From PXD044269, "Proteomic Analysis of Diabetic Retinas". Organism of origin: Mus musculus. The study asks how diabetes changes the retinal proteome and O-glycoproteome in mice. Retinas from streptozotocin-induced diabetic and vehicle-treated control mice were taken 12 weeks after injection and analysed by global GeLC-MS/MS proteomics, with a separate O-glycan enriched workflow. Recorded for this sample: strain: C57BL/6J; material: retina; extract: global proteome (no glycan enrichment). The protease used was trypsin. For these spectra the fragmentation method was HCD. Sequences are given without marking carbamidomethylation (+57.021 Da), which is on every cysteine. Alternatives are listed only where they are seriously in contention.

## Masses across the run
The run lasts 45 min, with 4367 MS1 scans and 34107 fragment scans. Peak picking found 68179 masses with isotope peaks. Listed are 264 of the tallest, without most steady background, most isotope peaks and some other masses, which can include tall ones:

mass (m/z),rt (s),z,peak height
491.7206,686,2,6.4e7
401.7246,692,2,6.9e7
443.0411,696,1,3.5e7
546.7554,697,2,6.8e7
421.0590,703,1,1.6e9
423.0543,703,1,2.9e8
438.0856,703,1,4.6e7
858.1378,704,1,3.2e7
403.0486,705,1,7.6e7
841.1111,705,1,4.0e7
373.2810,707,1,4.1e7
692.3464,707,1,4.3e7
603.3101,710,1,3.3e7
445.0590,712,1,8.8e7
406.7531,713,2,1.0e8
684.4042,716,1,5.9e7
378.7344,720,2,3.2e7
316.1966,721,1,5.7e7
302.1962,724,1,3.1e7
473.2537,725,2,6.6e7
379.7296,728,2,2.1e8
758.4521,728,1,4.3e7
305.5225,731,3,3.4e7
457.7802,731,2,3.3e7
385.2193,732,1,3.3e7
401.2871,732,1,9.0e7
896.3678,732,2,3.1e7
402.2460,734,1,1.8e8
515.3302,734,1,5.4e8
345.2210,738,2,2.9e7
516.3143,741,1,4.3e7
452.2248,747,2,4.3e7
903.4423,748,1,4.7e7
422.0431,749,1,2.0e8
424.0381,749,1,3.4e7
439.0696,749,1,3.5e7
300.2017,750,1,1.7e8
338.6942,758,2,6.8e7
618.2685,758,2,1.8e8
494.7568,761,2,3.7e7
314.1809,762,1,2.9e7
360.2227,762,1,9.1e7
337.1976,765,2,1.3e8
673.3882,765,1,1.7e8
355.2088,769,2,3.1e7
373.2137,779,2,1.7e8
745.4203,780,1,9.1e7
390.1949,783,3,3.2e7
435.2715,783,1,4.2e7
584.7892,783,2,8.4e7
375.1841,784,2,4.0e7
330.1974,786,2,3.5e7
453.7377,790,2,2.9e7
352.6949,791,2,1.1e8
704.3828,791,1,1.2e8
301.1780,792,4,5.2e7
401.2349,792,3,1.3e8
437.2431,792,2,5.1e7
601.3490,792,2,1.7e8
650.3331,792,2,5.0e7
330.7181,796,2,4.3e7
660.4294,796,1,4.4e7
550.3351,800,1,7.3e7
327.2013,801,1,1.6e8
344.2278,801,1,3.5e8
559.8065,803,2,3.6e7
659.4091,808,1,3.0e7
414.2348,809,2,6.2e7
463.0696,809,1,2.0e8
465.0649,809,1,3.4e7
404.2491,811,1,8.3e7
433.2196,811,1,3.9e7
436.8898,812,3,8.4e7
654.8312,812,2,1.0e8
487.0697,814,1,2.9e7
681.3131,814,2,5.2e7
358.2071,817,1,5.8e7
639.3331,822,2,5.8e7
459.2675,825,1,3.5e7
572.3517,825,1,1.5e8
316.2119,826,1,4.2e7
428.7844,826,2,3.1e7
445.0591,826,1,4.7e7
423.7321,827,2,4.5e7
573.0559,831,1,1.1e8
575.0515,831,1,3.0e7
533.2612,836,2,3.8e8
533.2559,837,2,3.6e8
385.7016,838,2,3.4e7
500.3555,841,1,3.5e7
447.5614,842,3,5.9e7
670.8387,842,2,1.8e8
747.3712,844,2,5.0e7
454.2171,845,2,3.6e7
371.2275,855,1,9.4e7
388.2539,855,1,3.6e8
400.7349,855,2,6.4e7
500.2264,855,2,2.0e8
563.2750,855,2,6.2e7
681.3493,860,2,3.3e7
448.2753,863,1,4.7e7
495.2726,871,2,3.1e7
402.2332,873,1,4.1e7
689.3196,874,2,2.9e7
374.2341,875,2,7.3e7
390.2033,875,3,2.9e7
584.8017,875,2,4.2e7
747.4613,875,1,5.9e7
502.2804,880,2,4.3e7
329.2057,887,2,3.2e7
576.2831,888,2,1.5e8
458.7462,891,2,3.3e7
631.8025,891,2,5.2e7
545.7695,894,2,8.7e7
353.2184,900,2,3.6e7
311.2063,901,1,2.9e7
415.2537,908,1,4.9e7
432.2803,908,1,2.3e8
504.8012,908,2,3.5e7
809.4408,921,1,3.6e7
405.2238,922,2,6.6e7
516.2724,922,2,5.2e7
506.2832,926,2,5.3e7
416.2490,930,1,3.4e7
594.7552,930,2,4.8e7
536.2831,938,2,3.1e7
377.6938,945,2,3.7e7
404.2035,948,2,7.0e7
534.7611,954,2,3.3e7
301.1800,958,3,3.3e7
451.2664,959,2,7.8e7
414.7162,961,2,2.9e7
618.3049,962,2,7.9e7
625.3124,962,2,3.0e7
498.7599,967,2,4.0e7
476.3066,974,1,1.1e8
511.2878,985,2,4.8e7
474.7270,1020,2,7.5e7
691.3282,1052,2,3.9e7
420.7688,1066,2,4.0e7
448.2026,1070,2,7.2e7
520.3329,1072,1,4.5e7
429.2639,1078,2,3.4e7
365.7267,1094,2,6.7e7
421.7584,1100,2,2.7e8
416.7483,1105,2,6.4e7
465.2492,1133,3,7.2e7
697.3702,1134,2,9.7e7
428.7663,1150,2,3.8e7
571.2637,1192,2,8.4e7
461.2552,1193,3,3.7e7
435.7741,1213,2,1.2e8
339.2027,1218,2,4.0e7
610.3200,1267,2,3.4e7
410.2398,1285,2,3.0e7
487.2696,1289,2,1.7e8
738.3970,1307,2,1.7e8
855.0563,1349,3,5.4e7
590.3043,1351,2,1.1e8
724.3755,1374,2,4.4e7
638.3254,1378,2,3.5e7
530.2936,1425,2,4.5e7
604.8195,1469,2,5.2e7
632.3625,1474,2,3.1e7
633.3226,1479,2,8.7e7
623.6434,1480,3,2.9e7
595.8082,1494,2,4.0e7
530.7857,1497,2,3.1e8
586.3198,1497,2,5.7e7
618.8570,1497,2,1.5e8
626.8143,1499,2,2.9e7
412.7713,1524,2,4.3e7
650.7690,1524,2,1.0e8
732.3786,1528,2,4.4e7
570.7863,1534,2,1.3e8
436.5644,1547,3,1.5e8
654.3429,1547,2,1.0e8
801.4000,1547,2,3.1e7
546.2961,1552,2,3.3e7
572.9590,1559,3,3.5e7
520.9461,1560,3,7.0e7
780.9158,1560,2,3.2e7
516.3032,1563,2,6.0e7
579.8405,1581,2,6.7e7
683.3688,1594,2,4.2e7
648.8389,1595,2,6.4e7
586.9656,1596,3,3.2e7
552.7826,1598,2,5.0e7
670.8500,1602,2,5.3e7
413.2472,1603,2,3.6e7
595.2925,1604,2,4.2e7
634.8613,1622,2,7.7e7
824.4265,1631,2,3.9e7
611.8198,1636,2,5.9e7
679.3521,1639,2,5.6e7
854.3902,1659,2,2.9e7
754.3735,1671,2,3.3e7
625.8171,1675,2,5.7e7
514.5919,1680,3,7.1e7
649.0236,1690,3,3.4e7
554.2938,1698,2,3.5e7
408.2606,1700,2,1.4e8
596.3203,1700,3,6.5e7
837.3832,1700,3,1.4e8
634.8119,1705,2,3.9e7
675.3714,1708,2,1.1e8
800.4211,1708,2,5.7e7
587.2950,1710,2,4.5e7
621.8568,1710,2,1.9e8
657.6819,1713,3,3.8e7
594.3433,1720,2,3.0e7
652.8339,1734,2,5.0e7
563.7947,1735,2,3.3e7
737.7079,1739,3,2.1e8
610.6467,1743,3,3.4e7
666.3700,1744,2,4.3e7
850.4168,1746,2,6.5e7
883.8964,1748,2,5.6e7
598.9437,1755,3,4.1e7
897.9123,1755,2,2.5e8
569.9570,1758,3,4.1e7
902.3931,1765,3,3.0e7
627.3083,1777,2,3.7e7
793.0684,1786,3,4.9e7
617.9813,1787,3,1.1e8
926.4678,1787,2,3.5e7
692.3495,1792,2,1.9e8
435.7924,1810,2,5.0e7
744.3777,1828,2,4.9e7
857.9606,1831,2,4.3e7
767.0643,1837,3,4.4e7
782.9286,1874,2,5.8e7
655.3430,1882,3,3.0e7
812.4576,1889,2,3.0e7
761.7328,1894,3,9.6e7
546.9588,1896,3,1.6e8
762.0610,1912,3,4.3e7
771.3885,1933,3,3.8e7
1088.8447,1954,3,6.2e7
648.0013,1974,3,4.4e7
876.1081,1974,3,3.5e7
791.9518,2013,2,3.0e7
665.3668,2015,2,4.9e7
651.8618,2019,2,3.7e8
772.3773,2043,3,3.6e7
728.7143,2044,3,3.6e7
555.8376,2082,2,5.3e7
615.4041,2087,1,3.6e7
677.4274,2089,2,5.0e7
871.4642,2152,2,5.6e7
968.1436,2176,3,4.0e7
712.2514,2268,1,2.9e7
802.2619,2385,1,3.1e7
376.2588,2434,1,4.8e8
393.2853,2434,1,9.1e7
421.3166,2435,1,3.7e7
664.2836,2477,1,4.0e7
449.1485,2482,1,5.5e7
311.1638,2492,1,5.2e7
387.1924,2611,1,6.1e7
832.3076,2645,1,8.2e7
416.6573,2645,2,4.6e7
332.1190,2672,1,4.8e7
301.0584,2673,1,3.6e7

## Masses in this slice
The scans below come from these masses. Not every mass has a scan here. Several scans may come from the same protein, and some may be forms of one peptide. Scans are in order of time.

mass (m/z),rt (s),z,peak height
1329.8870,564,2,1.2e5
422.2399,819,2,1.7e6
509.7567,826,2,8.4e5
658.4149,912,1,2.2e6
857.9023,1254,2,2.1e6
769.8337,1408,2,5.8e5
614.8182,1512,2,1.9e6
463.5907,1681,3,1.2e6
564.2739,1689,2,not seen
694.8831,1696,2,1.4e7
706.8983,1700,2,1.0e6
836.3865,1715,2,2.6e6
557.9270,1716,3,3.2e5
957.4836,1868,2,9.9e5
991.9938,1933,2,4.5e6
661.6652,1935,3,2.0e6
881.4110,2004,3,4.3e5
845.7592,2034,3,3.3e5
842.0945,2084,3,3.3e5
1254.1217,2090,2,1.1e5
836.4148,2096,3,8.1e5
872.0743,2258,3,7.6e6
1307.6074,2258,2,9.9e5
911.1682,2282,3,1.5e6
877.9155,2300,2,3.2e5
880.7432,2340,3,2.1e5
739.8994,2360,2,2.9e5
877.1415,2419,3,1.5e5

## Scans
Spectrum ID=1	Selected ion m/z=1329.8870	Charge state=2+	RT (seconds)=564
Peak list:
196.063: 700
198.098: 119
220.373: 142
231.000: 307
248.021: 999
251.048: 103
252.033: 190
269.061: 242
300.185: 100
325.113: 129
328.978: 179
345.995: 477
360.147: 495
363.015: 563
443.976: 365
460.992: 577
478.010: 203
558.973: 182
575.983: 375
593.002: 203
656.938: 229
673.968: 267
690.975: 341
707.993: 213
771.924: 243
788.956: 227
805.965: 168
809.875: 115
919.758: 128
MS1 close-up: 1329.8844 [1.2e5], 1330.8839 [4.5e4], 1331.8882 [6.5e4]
Peptide: unassigned

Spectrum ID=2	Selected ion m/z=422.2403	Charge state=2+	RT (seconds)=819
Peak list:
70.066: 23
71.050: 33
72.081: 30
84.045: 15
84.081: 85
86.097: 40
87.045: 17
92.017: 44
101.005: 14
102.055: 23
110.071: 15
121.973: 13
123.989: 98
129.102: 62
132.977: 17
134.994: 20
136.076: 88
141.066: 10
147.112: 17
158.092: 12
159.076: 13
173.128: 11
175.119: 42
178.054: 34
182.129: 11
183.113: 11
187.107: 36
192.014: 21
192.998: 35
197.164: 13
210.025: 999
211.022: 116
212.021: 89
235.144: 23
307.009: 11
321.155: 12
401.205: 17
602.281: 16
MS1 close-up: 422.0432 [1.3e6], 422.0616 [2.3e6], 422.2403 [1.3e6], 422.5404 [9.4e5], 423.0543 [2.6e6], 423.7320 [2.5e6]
Peptide: no peptide assigned

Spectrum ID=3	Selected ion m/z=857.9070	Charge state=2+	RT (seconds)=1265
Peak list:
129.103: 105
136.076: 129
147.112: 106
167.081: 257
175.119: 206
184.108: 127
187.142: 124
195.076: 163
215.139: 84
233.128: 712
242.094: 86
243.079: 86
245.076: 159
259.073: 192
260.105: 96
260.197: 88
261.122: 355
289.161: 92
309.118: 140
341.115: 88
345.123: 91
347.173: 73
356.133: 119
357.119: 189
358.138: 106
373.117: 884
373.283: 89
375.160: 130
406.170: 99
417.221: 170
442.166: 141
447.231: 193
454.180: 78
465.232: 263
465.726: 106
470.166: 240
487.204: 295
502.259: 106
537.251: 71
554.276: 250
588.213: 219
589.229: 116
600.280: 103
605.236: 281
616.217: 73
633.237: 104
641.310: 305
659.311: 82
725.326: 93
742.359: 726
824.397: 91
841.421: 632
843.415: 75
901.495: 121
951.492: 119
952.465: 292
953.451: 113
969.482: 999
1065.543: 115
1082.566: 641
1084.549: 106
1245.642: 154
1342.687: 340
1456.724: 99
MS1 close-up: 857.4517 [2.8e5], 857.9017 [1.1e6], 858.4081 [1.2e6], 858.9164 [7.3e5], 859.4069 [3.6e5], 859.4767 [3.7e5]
Peptide: (-17.03)-QM(+15.99)NPYIQVTSHQNR
How sure: 90%
Other candidates: none close
From: Ubiquitin-like modifier-activating enzyme 1 (Uba1, Q02053)
Explained peaks: y8 at 969.482 | b3 at 373.117 | y6 at 742.359 | PY-CO internal at 233.128 | y9 at 1082.566 | y7 at 841.421 | PY internal at 261.122 | y11 at 1342.687 | y5 at 641.310 | y8-NH3 at 952.465 | a5 at 605.236 | y4 at 554.276 | b4 at 470.166 | y1 at 175.119 | b2 at 259.073 | y3 at 417.221 | b2-CH4SO at 195.076 | y10 at 1245.642 | b3-CH4SO at 309.118 | Y immonium at 136.076 | y9-NH3 at 1065.543 | b5 at 633.237 | b4-CH4SO at 406.170 | y12 at 1456.724 | y6-NH3 at 725.326 | y2 at 289.161 | a3 at 345.123 | y7-NH3 at 824.397 | y4-NH3 at 537.251

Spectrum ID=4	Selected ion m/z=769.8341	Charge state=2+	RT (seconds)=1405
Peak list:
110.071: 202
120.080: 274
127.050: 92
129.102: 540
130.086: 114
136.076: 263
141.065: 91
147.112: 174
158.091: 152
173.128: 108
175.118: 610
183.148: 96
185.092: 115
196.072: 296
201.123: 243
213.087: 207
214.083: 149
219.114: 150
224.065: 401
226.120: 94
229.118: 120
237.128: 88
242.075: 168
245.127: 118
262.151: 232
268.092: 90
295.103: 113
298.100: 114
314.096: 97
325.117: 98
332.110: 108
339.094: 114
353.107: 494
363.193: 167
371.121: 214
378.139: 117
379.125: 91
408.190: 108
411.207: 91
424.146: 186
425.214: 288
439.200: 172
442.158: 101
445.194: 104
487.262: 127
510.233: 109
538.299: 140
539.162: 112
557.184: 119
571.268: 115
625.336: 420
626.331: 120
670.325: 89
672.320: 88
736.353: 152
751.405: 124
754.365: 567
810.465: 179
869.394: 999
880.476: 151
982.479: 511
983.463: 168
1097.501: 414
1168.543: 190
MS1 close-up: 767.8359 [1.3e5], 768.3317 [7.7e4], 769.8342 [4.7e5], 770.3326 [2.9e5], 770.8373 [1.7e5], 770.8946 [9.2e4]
Peptide: N(-17.03)GSEADIDESLYSR
How sure: 70%
Other candidates: none close
From: Ubiquitin-like modifier-activating enzyme 1 (Uba1, Q02053), if the peptide is right
Explained peaks: y7 at 869.394 | y1 at 175.118 | y6 at 754.365 | y8 at 982.479 | b4-H2O at 353.107 | y5 at 625.336 | y9 at 1097.501 | b3-H2O at 224.065 | y3 at 425.214 | Y immonium at 136.076 | SL internal at 201.123 | y2 at 262.151 | b4 at 371.121 | y10 at 1168.543 | b5-H2O at 424.146 | b3 at 242.075 | y1-NH3 at 158.091 | y6-H2O at 736.353 | a3 at 214.083 | y4 at 538.299 | DI internal at 229.118 | b6 at 557.184 | y2-NH3 at 245.127 | y3-NH3 at 408.190 | SL-CO internal at 173.128 | DES internal at 332.110 | IDES internal at 445.194 | b5 at 442.158 | DES-H2O internal at 314.096 | a2 at 127.050

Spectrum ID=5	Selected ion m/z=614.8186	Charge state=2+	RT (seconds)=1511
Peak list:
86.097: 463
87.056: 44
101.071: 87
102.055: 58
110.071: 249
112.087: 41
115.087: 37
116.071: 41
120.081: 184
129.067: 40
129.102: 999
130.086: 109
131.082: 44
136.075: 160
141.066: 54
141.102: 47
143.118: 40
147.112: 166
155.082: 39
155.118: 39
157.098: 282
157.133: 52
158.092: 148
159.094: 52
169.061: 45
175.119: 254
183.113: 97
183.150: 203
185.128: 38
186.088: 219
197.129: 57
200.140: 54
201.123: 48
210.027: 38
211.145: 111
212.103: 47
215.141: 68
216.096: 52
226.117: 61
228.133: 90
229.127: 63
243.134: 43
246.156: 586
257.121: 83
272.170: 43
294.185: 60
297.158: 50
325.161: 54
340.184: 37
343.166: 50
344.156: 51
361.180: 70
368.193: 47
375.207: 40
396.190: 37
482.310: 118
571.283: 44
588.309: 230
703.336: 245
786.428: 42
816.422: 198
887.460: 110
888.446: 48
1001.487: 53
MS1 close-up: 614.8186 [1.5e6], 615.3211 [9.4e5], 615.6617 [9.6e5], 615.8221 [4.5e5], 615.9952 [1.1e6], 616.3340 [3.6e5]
Peptide: GVANALDNIDAR
How sure: 99%
Other candidates: none close
From: Ubiquitin-like modifier-activating enzyme 1 (Uba1, Q02053)
Explained peaks: a2 at 129.102 | y2 at 246.156 | L/I immonium at 86.097 | b2 at 157.098 | y1 at 175.119 | y6 at 703.336 | y5 at 588.309 | AN internal at 186.088 | y7 at 816.422 | y1-NH3 at 158.092 | y8 at 887.460 | b3 at 228.133 | y3 at 361.180 | y2-NH3 at 229.127 | a3 at 200.140 | y9 at 1001.487 | AL-CO internal at 157.133 | y3-NH3 at 344.156 | y3-H2O at 343.166 | N immonium at 87.056 | y5-NH3 at 571.283 | R-NH3 immonium at 112.087 | AL internal at 185.128 | b5-NH3 at 396.190

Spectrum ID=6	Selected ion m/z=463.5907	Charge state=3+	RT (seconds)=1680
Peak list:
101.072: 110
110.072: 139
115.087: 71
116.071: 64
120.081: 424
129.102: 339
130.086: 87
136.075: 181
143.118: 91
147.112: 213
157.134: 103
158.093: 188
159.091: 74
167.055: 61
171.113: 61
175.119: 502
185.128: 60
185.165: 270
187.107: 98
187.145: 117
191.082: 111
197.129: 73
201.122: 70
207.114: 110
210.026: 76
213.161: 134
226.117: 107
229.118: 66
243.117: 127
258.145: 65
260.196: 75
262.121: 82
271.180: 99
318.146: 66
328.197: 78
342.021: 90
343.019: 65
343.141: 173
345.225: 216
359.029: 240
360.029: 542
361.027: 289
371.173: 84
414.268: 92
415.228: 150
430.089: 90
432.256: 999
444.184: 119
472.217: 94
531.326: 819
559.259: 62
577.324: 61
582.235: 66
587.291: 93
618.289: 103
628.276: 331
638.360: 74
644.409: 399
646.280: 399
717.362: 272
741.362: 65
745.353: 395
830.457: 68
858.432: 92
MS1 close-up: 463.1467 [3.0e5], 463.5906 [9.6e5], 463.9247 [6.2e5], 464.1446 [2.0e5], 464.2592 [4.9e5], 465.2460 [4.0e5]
Peptide: M(+15.99)LQT(-18.01)SSVLVSGLR
How sure: 25%
Other candidates: M(+15.99)LQTSS(-18.01)VLVSGLR (prob. 20%); M(+15.99)LQTS(-18.01)SVLVSGLR (prob. 15%)
From: Ubiquitin-like modifier-activating enzyme 1 (Uba1, Q02053), if the peptide is right
Explained peaks, assuming the first: y4 at 432.256 | y5 at 531.326 | y1 at 175.119 | y6 at 644.409 | b6 at 646.280 | b7 at 745.353 | b6-H2O at 628.276 | a7 at 717.362 | VL-CO internal at 185.165 | y3 at 345.225 | y1-NH3 at 158.093 | y4-NH3 at 415.228 | VL internal at 213.161 | b2-H2O at 243.117 | Q immonium at 101.072 | a6 at 618.289 | y2-NH3 at 271.180 | SV internal at 187.107 | b4 at 472.217 | b8 at 858.432 | GL-CO internal at 143.118 | b3-H2O at 371.173 | y3-NH3 at 328.197 | b2-CH4SO at 197.129 | SGL internal at 258.145 | b5 at 559.259 | GL internal at 171.113

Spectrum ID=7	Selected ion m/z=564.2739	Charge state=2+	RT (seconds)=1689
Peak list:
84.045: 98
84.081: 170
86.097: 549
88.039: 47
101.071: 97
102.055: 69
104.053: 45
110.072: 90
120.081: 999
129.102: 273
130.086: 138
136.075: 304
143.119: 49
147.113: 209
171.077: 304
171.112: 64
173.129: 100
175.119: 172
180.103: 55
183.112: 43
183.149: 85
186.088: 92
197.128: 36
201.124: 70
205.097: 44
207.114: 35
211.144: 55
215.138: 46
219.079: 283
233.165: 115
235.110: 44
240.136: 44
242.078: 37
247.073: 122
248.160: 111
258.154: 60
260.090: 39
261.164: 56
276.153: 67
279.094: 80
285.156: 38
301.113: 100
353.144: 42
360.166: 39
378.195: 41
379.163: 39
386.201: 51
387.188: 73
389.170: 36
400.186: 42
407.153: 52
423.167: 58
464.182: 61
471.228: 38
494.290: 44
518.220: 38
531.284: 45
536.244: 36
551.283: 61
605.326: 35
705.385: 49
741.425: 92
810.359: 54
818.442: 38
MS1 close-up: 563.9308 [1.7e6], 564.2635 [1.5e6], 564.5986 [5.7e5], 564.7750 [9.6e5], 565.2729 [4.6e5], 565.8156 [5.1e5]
Peptide: AVFGSDFQEK
How sure: 80%
Other candidates: none close
From: Ubiquitin-like modifier-activating enzyme 1 (Uba1, Q02053), if the peptide is right
Explained peaks: F immonium at 120.081 | y1-H2O at 129.102 | y1 at 147.113 | K-NH3 immonium at 84.081 | y1-NH3 at 130.086 | E-H2O immonium at 84.045 | Q immonium at 101.071 | y3-NH3 at 387.188 | E immonium at 102.055 | y2 at 276.153 | b2 at 171.112 | y4 at 551.283 | y7 at 810.359 | FGSD internal at 407.153 | y3-H2O at 386.201 | a2 at 143.119 | D immonium at 88.039

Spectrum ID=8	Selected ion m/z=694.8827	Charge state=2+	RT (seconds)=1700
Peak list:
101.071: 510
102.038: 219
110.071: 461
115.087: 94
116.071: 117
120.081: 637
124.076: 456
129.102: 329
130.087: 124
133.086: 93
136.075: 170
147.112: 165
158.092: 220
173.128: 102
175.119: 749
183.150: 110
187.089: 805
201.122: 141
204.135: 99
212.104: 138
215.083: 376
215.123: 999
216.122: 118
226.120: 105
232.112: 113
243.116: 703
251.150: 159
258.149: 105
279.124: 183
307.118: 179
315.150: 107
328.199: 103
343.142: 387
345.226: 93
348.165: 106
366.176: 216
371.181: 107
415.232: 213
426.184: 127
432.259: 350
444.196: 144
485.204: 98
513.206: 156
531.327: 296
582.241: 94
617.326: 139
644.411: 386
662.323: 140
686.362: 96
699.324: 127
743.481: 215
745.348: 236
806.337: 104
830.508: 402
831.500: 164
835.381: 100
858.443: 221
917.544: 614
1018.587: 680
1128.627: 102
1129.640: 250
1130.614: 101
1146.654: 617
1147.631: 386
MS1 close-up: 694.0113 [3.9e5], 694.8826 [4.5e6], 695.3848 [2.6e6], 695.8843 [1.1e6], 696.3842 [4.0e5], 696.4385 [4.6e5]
Peptide: unknown

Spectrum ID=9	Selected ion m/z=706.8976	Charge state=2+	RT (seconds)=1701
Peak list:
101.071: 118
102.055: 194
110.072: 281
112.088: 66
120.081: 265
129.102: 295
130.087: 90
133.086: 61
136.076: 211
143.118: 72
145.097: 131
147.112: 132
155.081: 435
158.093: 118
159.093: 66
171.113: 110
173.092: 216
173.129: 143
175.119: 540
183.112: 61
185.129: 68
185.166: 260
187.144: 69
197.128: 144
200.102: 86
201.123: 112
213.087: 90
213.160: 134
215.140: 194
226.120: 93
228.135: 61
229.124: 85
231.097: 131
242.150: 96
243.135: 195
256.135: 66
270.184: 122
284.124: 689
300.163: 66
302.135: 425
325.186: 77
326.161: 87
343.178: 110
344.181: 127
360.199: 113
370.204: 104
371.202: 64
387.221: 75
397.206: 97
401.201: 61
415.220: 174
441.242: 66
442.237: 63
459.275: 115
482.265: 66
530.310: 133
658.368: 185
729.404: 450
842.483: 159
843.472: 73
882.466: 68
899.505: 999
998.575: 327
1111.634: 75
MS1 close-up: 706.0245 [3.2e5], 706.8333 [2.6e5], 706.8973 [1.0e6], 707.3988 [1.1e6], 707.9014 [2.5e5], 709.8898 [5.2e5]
Peptide: ATELVGLAQAVNAR
How sure: 99%
Other candidates: none close
From: Ubiquitin-like modifier-activating enzyme 1 (Uba1, Q02053)
Explained peaks: y9 at 899.505 | b3-H2O at 284.124 | y1 at 175.119 | y7 at 729.404 | b2-H2O at 155.081 | b3 at 302.135 | y10 at 998.575 | LV-CO internal at 185.166 | b2 at 173.092 | EL internal at 243.135 | E immonium at 102.055 | EL-CO internal at 215.140 | y6 at 658.368 | b4 at 415.220 | y8 at 842.483 | LV internal at 213.160 | y5 at 530.310 | TE internal at 231.097 | a2 at 145.097 | TEL internal at 344.181 | LVG internal at 270.184 | Q immonium at 101.071 | y1-NH3 at 158.093 | y4 at 459.275 | y3 at 360.199 | GL internal at 171.113 | b4-H2O at 397.206 | GLA internal at 242.150 | TE-H2O internal at 213.087 | AQ internal at 200.102 | GL-CO internal at 143.118 | LA internal at 185.129 | R-NH3 immonium at 112.088 | y4-NH3 at 442.237

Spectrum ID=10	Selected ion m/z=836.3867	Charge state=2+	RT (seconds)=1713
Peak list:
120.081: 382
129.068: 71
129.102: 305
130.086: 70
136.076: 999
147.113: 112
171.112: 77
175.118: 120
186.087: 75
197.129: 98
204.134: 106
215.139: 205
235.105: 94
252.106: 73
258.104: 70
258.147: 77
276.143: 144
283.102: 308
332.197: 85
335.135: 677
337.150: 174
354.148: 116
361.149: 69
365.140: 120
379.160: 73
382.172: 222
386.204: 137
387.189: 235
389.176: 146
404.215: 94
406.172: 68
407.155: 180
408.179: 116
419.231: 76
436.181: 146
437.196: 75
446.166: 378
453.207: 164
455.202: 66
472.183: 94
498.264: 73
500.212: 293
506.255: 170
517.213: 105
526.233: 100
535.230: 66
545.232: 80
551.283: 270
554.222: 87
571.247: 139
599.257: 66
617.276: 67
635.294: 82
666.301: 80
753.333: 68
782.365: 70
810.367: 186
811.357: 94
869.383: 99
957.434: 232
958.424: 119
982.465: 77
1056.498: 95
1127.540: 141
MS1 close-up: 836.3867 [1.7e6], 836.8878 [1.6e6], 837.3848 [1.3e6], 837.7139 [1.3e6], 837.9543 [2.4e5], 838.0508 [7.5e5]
Peptide: YD(-18.01)GQVAVFGSDFQEK
How sure: 85%
Other candidates: none close
From: Ubiquitin-like modifier-activating enzyme 1 (Uba1, Q02053)
Explained peaks: Y immonium at 136.076 | F immonium at 120.081 | b4 at 446.166 | D(-18.01)GQ internal at 283.102 | y1-H2O at 129.102 | y4 at 551.283 | y3-NH3 at 387.189 | y8 at 957.434 | D(-18.01)GQV internal at 382.172 | y7 at 810.367 | FGSD internal at 407.155 | y10 at 1127.540 | y3-H2O at 386.204 | y1 at 147.113 | y9 at 1056.498 | y3 at 404.215 | b5 at 545.232 | y5 at 666.301 | y2-H2O at 258.147 | y1-NH3 at 130.086 | y6 at 753.333

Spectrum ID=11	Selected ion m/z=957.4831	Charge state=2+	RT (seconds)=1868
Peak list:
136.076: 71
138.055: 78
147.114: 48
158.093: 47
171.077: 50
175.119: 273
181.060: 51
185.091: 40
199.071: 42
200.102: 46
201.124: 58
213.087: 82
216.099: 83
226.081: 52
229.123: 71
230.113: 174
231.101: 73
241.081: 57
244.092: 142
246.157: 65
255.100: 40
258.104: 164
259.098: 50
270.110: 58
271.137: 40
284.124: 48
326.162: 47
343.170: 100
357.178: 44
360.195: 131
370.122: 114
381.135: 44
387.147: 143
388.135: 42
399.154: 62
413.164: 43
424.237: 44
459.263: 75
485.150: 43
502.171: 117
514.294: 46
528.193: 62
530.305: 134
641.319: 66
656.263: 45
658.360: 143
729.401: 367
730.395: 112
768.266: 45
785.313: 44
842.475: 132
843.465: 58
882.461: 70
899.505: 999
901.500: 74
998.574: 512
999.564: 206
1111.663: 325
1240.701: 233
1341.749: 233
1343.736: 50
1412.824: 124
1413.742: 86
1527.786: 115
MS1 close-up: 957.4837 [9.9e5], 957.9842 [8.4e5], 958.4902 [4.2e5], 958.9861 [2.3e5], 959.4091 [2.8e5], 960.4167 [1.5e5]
Peptide: NE(+14.02)EDATELVGLAQAVNAR
How sure: 45%
Other candidates: NEE(+14.02)DATELVGLAQAVNAR (prob. 40%)
From: Ubiquitin-like modifier-activating enzyme 1 (Uba1, Q02053)
Explained peaks, assuming the first: y9 at 899.505 | y10 at 998.574 | y7 at 729.401 | y11 at 1111.663 | y1 at 175.119 | y13 at 1341.749 | y12 at 1240.701 | a2 at 230.113 | b2 at 258.104 | b3 at 387.147 | y6 at 658.360 | y5 at 530.305 | y8 at 842.475 | y3 at 360.195 | b4 at 502.171 | y15 at 1527.786 | b3-NH3 at 370.122 | y3-NH3 at 343.170 | y4 at 459.263 | y2 at 246.157 | b2-NH3 at 241.081 | y1-NH3 at 158.093 | AQ internal at 200.102 | b6-H2O at 656.263 | b4-NH3 at 485.150 | E(+14.02)ED internal at 388.135

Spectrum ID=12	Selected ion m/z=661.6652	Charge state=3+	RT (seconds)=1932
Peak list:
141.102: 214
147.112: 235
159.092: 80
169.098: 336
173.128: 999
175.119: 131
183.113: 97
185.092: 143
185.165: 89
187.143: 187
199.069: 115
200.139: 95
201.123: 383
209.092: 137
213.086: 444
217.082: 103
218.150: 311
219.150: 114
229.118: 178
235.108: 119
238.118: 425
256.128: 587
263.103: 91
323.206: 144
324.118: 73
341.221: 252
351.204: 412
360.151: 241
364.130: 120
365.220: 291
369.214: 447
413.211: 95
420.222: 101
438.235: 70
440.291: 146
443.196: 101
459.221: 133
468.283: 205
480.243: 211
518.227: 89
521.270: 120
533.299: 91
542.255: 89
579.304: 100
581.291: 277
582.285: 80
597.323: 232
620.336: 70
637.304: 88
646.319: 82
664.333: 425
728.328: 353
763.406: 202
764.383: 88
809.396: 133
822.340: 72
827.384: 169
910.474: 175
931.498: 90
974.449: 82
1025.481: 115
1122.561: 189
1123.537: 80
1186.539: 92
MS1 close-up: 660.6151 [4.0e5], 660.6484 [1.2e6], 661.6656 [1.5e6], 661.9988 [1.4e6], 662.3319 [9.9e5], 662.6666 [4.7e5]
Peptide: SLPASLVEPDFVM(+15.99)TDFAK
How sure: 99%
Other candidates: none close
From: Ubiquitin-like modifier-activating enzyme 1 (Uba1, Q02053)
Explained peaks: a2 at 173.128 | PAS internal at 256.128 | b4 at 369.214 | y6-CH4SO at 664.333 | PAS-H2O internal at 238.118 | b4-H2O at 351.204 | b2 at 201.123 | y6 at 728.328 | y2 at 218.150 | y3 at 365.220 | y5 at 581.291 | y1 at 147.112 | PASLVE internal at 597.323 | y4 at 480.243 | PASLV internal at 468.283 | y7 at 827.384 | y7-H2O at 809.396 | PDFV internal at 459.221 | y3++ at 183.113 | y2-H2O at 200.139 | y10 at 1186.539 | y13++ at 764.383 | y8 at 974.449 | b5-H2O at 438.235

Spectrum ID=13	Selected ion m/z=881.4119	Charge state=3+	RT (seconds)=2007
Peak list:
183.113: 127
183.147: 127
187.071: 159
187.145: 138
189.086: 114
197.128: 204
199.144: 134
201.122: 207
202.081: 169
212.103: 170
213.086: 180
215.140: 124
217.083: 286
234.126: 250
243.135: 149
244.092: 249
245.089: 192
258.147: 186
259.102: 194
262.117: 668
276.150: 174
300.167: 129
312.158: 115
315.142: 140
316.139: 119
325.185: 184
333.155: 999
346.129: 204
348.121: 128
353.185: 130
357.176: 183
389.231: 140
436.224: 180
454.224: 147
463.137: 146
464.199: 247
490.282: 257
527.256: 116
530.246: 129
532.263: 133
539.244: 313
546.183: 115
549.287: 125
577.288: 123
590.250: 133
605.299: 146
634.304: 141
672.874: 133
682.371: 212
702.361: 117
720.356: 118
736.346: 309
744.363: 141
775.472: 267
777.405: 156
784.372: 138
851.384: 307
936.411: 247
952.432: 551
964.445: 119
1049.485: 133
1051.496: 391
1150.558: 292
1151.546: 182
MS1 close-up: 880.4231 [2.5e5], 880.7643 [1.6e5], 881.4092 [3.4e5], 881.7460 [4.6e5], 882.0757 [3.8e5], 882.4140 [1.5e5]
Peptide: NFAMIGLGCGEGGEVVVTDMDTIEK
How sure: 99%
Other candidates: none close
From: Ubiquitin-like modifier-activating enzyme 1 (Uba1, Q02053)
Explained peaks: b3 at 333.155 | b2 at 262.117 | y8 at 952.432 | y9 at 1051.496 | y6 at 736.346 | y7 at 851.384 | y10 at 1150.558 | y4 at 490.282 | a2 at 234.126 | GEG internal at 244.092 | b4 at 464.199 | b2-NH3 at 245.089 | y2-H2O at 258.147 | b6 at 634.304 | b3-H2O at 315.142 | TDM internal at 348.121 | a5 at 549.287 | b5 at 577.288 | b9 at 964.445

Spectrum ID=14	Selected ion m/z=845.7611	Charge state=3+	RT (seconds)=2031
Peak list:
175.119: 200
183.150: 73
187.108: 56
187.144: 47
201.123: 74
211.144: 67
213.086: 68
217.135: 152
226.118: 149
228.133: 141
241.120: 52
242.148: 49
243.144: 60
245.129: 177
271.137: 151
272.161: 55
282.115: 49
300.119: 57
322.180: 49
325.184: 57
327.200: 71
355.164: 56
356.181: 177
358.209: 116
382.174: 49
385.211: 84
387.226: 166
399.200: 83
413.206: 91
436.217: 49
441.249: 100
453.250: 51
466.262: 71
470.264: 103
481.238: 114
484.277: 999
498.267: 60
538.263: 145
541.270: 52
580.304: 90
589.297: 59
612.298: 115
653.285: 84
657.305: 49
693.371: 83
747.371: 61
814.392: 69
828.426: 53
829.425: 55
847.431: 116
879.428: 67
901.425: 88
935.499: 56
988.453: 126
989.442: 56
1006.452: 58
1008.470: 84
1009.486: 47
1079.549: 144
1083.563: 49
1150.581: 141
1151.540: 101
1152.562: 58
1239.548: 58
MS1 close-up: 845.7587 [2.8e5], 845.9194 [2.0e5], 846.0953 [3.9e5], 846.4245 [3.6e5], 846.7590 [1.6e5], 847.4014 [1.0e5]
Peptide: GNVQVVIPFLTESYSSSQDPPE(+14.02)K
How sure: 40%
Other candidates: none close
From: Ubiquitin-like modifier-activating enzyme 1 (Uba1, Q02053), if the peptide is right
Explained peaks: y4 at 484.277 | y3 at 387.226 | b3 at 271.137 | y9 at 988.453 | IPF internal at 358.209 | b5-NH3 at 481.238 | y10 at 1151.540 | b6-NH3 at 580.304 | y8 at 901.425 | b4 at 399.200 | VQV internal at 327.200 | y4-H2O at 466.262 | y7 at 814.392 | a3 at 243.144 | b5 at 498.267 | y2-H2O at 272.161 | b4-NH3 at 382.174

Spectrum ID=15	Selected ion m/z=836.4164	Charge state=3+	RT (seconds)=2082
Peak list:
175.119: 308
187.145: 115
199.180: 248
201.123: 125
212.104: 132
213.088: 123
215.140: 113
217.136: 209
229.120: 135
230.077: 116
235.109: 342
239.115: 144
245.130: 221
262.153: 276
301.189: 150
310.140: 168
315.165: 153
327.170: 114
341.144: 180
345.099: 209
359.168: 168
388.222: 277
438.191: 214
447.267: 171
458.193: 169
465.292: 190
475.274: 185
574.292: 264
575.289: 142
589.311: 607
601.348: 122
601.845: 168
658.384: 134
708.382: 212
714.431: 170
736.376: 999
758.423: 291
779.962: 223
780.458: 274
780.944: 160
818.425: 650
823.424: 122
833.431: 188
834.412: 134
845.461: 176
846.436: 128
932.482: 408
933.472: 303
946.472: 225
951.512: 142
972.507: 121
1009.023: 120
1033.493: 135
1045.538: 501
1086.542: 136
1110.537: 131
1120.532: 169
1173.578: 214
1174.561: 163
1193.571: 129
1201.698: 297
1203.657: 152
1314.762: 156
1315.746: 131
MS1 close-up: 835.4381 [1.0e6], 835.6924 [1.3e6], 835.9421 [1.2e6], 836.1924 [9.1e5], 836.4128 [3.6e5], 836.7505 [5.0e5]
Peptide: (-17.03)-QLLHNFPPDQLTSSGAPFWSGPK
How sure: 99%
Other candidates: none close
From: Ubiquitin-like modifier-activating enzyme 1 (Uba1, Q02053)
Explained peaks: b6 at 736.376 | y7 at 818.425 | b5 at 589.311 | y4 at 388.222 | y5 at 574.292 | y9 at 946.472 | b10 at 1173.578 | a6 at 708.382 | b7 at 833.431 | b4 at 475.274 | PDQ internal at 341.144 | y11 at 1120.532 | PPD internal at 310.140 | y3 at 301.189 | y10 at 1033.493

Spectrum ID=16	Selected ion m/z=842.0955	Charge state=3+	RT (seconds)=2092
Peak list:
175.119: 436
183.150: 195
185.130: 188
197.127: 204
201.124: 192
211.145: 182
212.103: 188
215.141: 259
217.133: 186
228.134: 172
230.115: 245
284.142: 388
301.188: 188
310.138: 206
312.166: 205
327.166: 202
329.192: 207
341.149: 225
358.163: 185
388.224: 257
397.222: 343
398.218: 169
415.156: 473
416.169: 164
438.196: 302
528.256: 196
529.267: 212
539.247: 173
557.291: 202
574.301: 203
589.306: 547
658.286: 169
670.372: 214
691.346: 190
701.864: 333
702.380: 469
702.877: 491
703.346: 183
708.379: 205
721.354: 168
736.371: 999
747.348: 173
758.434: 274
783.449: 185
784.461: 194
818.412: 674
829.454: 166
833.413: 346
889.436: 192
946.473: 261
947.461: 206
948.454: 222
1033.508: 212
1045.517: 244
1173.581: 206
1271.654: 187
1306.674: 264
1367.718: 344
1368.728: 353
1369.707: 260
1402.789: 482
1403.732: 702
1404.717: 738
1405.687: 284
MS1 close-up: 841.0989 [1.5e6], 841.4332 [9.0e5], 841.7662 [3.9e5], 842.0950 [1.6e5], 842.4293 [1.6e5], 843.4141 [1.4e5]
Compared with scan 15, the neutral mass is about 17.04 Da heavier. Recurring here: that scan's y3, y4, y5, y7, y9 and y10.
Peptide: QLLHNFPPDQLTSSGAPFWSGPK
How sure: 90%
Other candidates: none close
From: Ubiquitin-like modifier-activating enzyme 1 (Uba1, Q02053)
Explained peaks: b6-NH3 at 736.371 | b12 at 1404.717 | y7 at 818.412 | b5-NH3 at 589.306 | b12++ at 702.877 | PPDQ internal at 438.196 | y9 at 946.473 | y4 at 388.224 | b9-NH3 at 1045.517 | y10 at 1033.508 | PPD internal at 310.138 | b10-NH3 at 1173.581 | y5 at 574.301 | y3 at 301.188 | y6-H2O at 703.346 | y6 at 721.354

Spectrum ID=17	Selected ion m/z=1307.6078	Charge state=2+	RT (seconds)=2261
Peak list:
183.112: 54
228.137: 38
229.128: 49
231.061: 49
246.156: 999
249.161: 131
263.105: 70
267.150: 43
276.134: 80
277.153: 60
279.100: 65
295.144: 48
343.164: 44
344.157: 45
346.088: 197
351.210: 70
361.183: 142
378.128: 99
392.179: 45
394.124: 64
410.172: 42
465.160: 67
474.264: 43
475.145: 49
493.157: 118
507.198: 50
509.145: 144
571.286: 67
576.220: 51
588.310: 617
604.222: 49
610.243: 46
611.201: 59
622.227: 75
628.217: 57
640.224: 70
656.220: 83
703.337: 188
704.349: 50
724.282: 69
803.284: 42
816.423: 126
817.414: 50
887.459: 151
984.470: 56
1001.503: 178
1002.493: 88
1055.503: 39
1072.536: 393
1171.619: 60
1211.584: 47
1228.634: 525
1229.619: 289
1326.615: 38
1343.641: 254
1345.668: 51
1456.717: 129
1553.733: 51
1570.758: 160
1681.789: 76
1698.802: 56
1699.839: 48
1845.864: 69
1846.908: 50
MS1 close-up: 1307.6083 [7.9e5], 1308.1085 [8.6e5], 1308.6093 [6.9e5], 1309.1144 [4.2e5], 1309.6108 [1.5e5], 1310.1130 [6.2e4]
Against scan 5, the neutral mass is about 1385.58 Da heavier. Shared peaks include scan 5's y2, y3, y5, y6, y7, y8 and y9.
Peptide: IYDDDFFQNLDGVANALDNIDAR
How sure: 99%
Other candidates: none close
From: Ubiquitin-like modifier-activating enzyme 1 (Uba1, Q02053)
Explained peaks: y2 at 246.156 | y5 at 588.310 | y12 at 1228.634 | y10 at 1072.536 | y13 at 1343.641 | DDD internal at 346.088 | y6 at 703.337 | y9 at 1001.503 | y15 at 1570.758 | y8 at 887.459 | y3 at 361.183 | a2 at 249.161 | y14 at 1456.717 | y7 at 816.423 | DDDF internal at 493.157 | DDF internal at 378.128 | FQ internal at 276.134 | y16-NH3 at 1681.789 | b5 at 622.227 | DF internal at 263.105 | y5-NH3 at 571.286 | YD internal at 279.100 | YDD internal at 394.124 | b2 at 277.153 | y11 at 1171.619 | y9-NH3 at 984.470 | y15-NH3 at 1553.733 | y2-NH3 at 229.128 | b5-H2O at 604.222 | DD internal at 231.061 | FF internal at 295.144 | y12-NH3 at 1211.584 | b3 at 392.179 | y3-NH3 at 344.157 | NLD internal at 343.164 | FF-CO internal at 267.150 | y4 at 474.264 | DFF internal at 410.172 | y10-NH3 at 1055.503 | y13-NH3 at 1326.615

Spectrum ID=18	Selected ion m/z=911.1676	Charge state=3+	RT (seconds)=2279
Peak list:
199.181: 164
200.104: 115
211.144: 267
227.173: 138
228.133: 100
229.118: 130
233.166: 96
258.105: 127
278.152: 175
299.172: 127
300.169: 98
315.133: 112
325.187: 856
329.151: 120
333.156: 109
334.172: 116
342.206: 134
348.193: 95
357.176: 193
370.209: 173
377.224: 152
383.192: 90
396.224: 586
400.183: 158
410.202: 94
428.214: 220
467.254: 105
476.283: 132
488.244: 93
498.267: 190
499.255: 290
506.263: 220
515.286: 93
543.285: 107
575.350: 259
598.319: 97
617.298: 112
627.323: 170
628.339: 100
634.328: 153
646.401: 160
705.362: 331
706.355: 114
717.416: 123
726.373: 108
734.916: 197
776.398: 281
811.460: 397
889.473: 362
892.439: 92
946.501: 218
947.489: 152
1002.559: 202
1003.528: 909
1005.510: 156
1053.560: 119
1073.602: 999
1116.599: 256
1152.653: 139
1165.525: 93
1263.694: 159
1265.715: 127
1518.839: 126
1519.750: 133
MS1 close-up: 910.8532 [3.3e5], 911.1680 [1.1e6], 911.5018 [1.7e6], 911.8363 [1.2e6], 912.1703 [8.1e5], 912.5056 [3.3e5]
Peptide: KLAYVAAGDLAPINAFIGGLAAQEVMK
How sure: 99%
Other candidates: none close
From: Ubiquitin-like modifier-activating enzyme 1 (Uba1, Q02053)
Explained peaks: b11 at 1073.602 | y10 at 1003.528 | PIN internal at 325.187 | APIN internal at 396.224 | b9 at 889.473 | y6 at 705.362 | y7 at 776.398 | PI internal at 211.144 | b5 at 575.350 | y11 at 1116.599 | AQEV internal at 428.214 | y4 at 506.263 | y9 at 946.501 | b10 at 1002.559 | b15++ at 734.916 | QEV internal at 357.176 | y2 at 278.152 | b6 at 646.401 | y12 at 1263.694 | AAQE internal at 400.183 | y5 at 634.328 | y3 at 377.224 | b12-H2O at 1152.653 | b4 at 476.283 | DL internal at 229.118 | b13-H2O at 1265.715 | INA internal at 299.172 | b7 at 717.416 | AQ internal at 200.104 | y5-NH3 at 617.298 | NAF internal at 333.156 | IN internal at 228.133 | LAY internal at 348.193 | y4-H2O at 488.244

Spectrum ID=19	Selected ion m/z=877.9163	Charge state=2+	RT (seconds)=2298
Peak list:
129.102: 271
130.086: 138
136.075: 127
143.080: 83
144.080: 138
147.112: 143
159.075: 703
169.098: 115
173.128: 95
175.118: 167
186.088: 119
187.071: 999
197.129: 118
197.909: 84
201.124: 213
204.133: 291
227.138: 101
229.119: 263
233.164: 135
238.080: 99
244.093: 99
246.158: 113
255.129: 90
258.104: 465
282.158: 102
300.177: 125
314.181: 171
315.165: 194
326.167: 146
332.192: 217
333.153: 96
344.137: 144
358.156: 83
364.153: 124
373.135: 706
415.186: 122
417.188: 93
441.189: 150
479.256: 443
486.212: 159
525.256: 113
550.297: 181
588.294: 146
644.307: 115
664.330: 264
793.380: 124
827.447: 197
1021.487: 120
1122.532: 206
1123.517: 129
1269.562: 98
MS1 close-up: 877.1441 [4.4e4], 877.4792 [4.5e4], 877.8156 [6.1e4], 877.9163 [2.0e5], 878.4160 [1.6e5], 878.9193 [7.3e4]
Peptide: DAADLFTDLENAFQGK
How sure: 99%
Other candidates: none close
From: Gamma-tubulin complex component 3 (Tubgcp3, P58854)
Explained peaks: b2 at 187.071 | b4 at 373.135 | a2 at 159.075 | b3 at 258.104 | y4 at 479.256 | y2 at 204.133 | y1-H2O at 129.102 | y6 at 664.330 | DL internal at 229.119 | y3 at 332.192 | DL-CO internal at 201.124 | y10 at 1122.532 | y3-NH3 at 315.165 | y5 at 550.297 | y3-H2O at 314.181 | b5 at 486.212 | y1 at 147.112 | y1-NH3 at 130.086 | y7 at 793.380 | y9 at 1021.487 | NA internal at 186.088 | EN internal at 244.093 | NAF internal at 333.153 | AA internal at 143.080

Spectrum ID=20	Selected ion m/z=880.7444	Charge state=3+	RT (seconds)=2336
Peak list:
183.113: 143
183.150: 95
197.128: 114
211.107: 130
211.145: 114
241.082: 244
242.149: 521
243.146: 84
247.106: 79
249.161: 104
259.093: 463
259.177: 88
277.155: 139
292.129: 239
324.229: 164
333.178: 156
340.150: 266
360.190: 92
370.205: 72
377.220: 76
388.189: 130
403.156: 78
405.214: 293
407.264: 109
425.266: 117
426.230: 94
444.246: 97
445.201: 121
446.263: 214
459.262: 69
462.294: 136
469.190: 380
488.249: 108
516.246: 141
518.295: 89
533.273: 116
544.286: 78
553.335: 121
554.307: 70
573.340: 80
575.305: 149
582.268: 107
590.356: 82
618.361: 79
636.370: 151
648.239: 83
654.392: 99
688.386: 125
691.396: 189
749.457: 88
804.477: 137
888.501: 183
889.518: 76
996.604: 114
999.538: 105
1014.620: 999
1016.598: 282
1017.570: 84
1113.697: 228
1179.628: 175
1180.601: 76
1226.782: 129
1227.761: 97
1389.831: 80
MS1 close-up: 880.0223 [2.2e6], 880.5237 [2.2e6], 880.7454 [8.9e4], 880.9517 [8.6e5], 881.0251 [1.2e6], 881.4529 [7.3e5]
Peptide: no reliable match

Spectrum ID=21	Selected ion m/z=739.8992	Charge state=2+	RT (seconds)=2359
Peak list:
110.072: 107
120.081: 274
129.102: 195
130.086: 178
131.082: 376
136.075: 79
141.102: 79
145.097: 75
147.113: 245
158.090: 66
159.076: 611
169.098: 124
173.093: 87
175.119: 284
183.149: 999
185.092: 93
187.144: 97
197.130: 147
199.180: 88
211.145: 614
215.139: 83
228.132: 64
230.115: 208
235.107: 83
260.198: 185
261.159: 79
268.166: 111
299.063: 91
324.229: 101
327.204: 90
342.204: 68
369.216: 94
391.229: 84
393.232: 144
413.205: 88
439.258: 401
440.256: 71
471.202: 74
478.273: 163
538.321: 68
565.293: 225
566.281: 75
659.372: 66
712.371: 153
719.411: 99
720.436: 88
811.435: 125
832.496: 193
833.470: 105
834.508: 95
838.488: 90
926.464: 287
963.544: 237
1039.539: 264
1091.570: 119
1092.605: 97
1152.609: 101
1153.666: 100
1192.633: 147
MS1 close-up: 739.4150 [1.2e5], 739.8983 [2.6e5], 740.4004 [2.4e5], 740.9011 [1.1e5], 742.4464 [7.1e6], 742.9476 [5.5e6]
Peptide: SAAPLLDVFSSMLK
How sure: 99%
Other candidates: none close
From: Death-inducer obliterator 1 (Dido1, Q8C9B9)
Explained peaks: b2 at 159.076 | PLLD internal at 439.258 | a2 at 131.082 | y8 at 926.464 | F immonium at 120.081 | y9 at 1039.539 | y1 at 147.113 | y5 at 565.293 | b3 at 230.115 | y1-H2O at 129.102 | y2 at 260.198 | y1-NH3 at 130.086 | y4 at 478.273 | y6 at 712.371 | y7 at 811.435 | PLL internal at 324.229 | b5 at 440.256 | LLD internal at 342.204 | PLLDV internal at 538.321

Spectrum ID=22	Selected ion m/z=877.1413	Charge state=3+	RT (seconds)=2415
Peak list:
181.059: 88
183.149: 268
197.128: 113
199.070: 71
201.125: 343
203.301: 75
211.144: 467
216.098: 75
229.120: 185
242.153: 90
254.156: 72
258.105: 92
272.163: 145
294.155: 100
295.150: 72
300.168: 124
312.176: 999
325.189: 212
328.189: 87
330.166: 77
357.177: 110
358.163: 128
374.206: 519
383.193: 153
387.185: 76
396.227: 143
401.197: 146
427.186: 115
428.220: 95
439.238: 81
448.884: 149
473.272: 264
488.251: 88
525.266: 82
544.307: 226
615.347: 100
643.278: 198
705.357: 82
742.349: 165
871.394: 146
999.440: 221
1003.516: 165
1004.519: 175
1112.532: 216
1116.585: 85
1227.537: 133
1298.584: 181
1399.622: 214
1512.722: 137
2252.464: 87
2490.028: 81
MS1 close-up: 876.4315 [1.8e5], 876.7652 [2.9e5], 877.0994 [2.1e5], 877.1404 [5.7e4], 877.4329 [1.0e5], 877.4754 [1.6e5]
Peptide: (+26.02)-LAYVAAGDLAPINAFIGGLAAQEVMK
How sure: 40%
Other candidates: none close
From: Ubiquitin-like modifier-activating enzyme 1 (Uba1, Q02053), if the peptide is right
Explained peaks: b3 at 374.206 | b2 at 211.144 | a2 at 183.149 | b4 at 473.272 | b5 at 544.307 | y10 isotope at 1004.519 | y10 at 1003.516 | QEV internal at 357.177 | b6 at 615.347 | y4-H2O at 488.251 | y11 at 1116.585 | y6 at 705.357

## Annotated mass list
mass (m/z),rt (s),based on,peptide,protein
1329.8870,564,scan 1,unknown,-
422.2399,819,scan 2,unknown,-
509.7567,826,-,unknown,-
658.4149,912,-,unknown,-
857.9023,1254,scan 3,(-17.03)-QM(+15.99)NPYIQVTSHQNR,Uba1
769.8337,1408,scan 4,N(-17.03)GSEADIDESLYSR (uncertain),"Uba1, if the peptide is right"
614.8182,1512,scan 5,GVANALDNIDAR,Uba1
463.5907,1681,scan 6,M(+15.99)LQT(-18.01)SSVLVSGLR (only a guess),"Uba1, if the peptide is right"
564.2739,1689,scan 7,AVFGSDFQEK (uncertain),"Uba1, if the peptide is right"
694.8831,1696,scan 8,unknown,-
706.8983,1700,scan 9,ATELVGLAQAVNAR,Uba1
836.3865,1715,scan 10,YD(-18.01)GQVAVFGSDFQEK,Uba1
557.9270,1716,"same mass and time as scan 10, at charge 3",YD(-18.01)GQVAVFGSDFQEK,Uba1
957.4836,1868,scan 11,NE(+14.02)EDATELVGLAQAVNAR (site uncertain),Uba1
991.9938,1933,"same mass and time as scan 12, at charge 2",SLPASLVEPDFVM(+15.99)TDFAK,Uba1
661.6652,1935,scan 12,SLPASLVEPDFVM(+15.99)TDFAK,Uba1
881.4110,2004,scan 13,NFAMIGLGCGEGGEVVVTDMDTIEK,Uba1
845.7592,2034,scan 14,GNVQVVIPFLTESYSSSQDPPE(+14.02)K (only a guess),"Uba1, if the peptide is right"
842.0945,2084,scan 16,QLLHNFPPDQLTSSGAPFWSGPK,Uba1
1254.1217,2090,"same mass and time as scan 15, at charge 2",(-17.03)-QLLHNFPPDQLTSSGAPFWSGPK,Uba1
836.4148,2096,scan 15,(-17.03)-QLLHNFPPDQLTSSGAPFWSGPK,Uba1
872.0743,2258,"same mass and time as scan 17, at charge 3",IYDDDFFQNLDGVANALDNIDAR,Uba1
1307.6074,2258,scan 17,IYDDDFFQNLDGVANALDNIDAR,Uba1
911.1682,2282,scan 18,KLAYVAAGDLAPINAFIGGLAAQEVMK,Uba1
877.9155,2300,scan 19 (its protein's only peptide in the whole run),DAADLFTDLENAFQGK,Tubgcp3 (rests on one peptide)
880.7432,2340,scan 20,unknown,-
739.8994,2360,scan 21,SAAPLLDVFSSMLK,Dido1
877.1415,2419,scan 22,(+26.02)-LAYVAAGDLAPINAFIGGLAAQEVMK (only a guess),"Uba1, if the peptide is right"

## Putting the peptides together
- Scans 3, 5, 9, 10, 11, 12, 13, 15, 16, 17 and 18: 10 peptides of Ubiquitin-like modifier-activating enzyme 1 (Uba1, Q02053). These scans cover residues 305-322, 351-368, 385-411, 451-465, 486-510, 538-551, 559-581 and 724-746 of its 1058 residues. Scans 4, 6, 7, 14 and 22 may belong here too.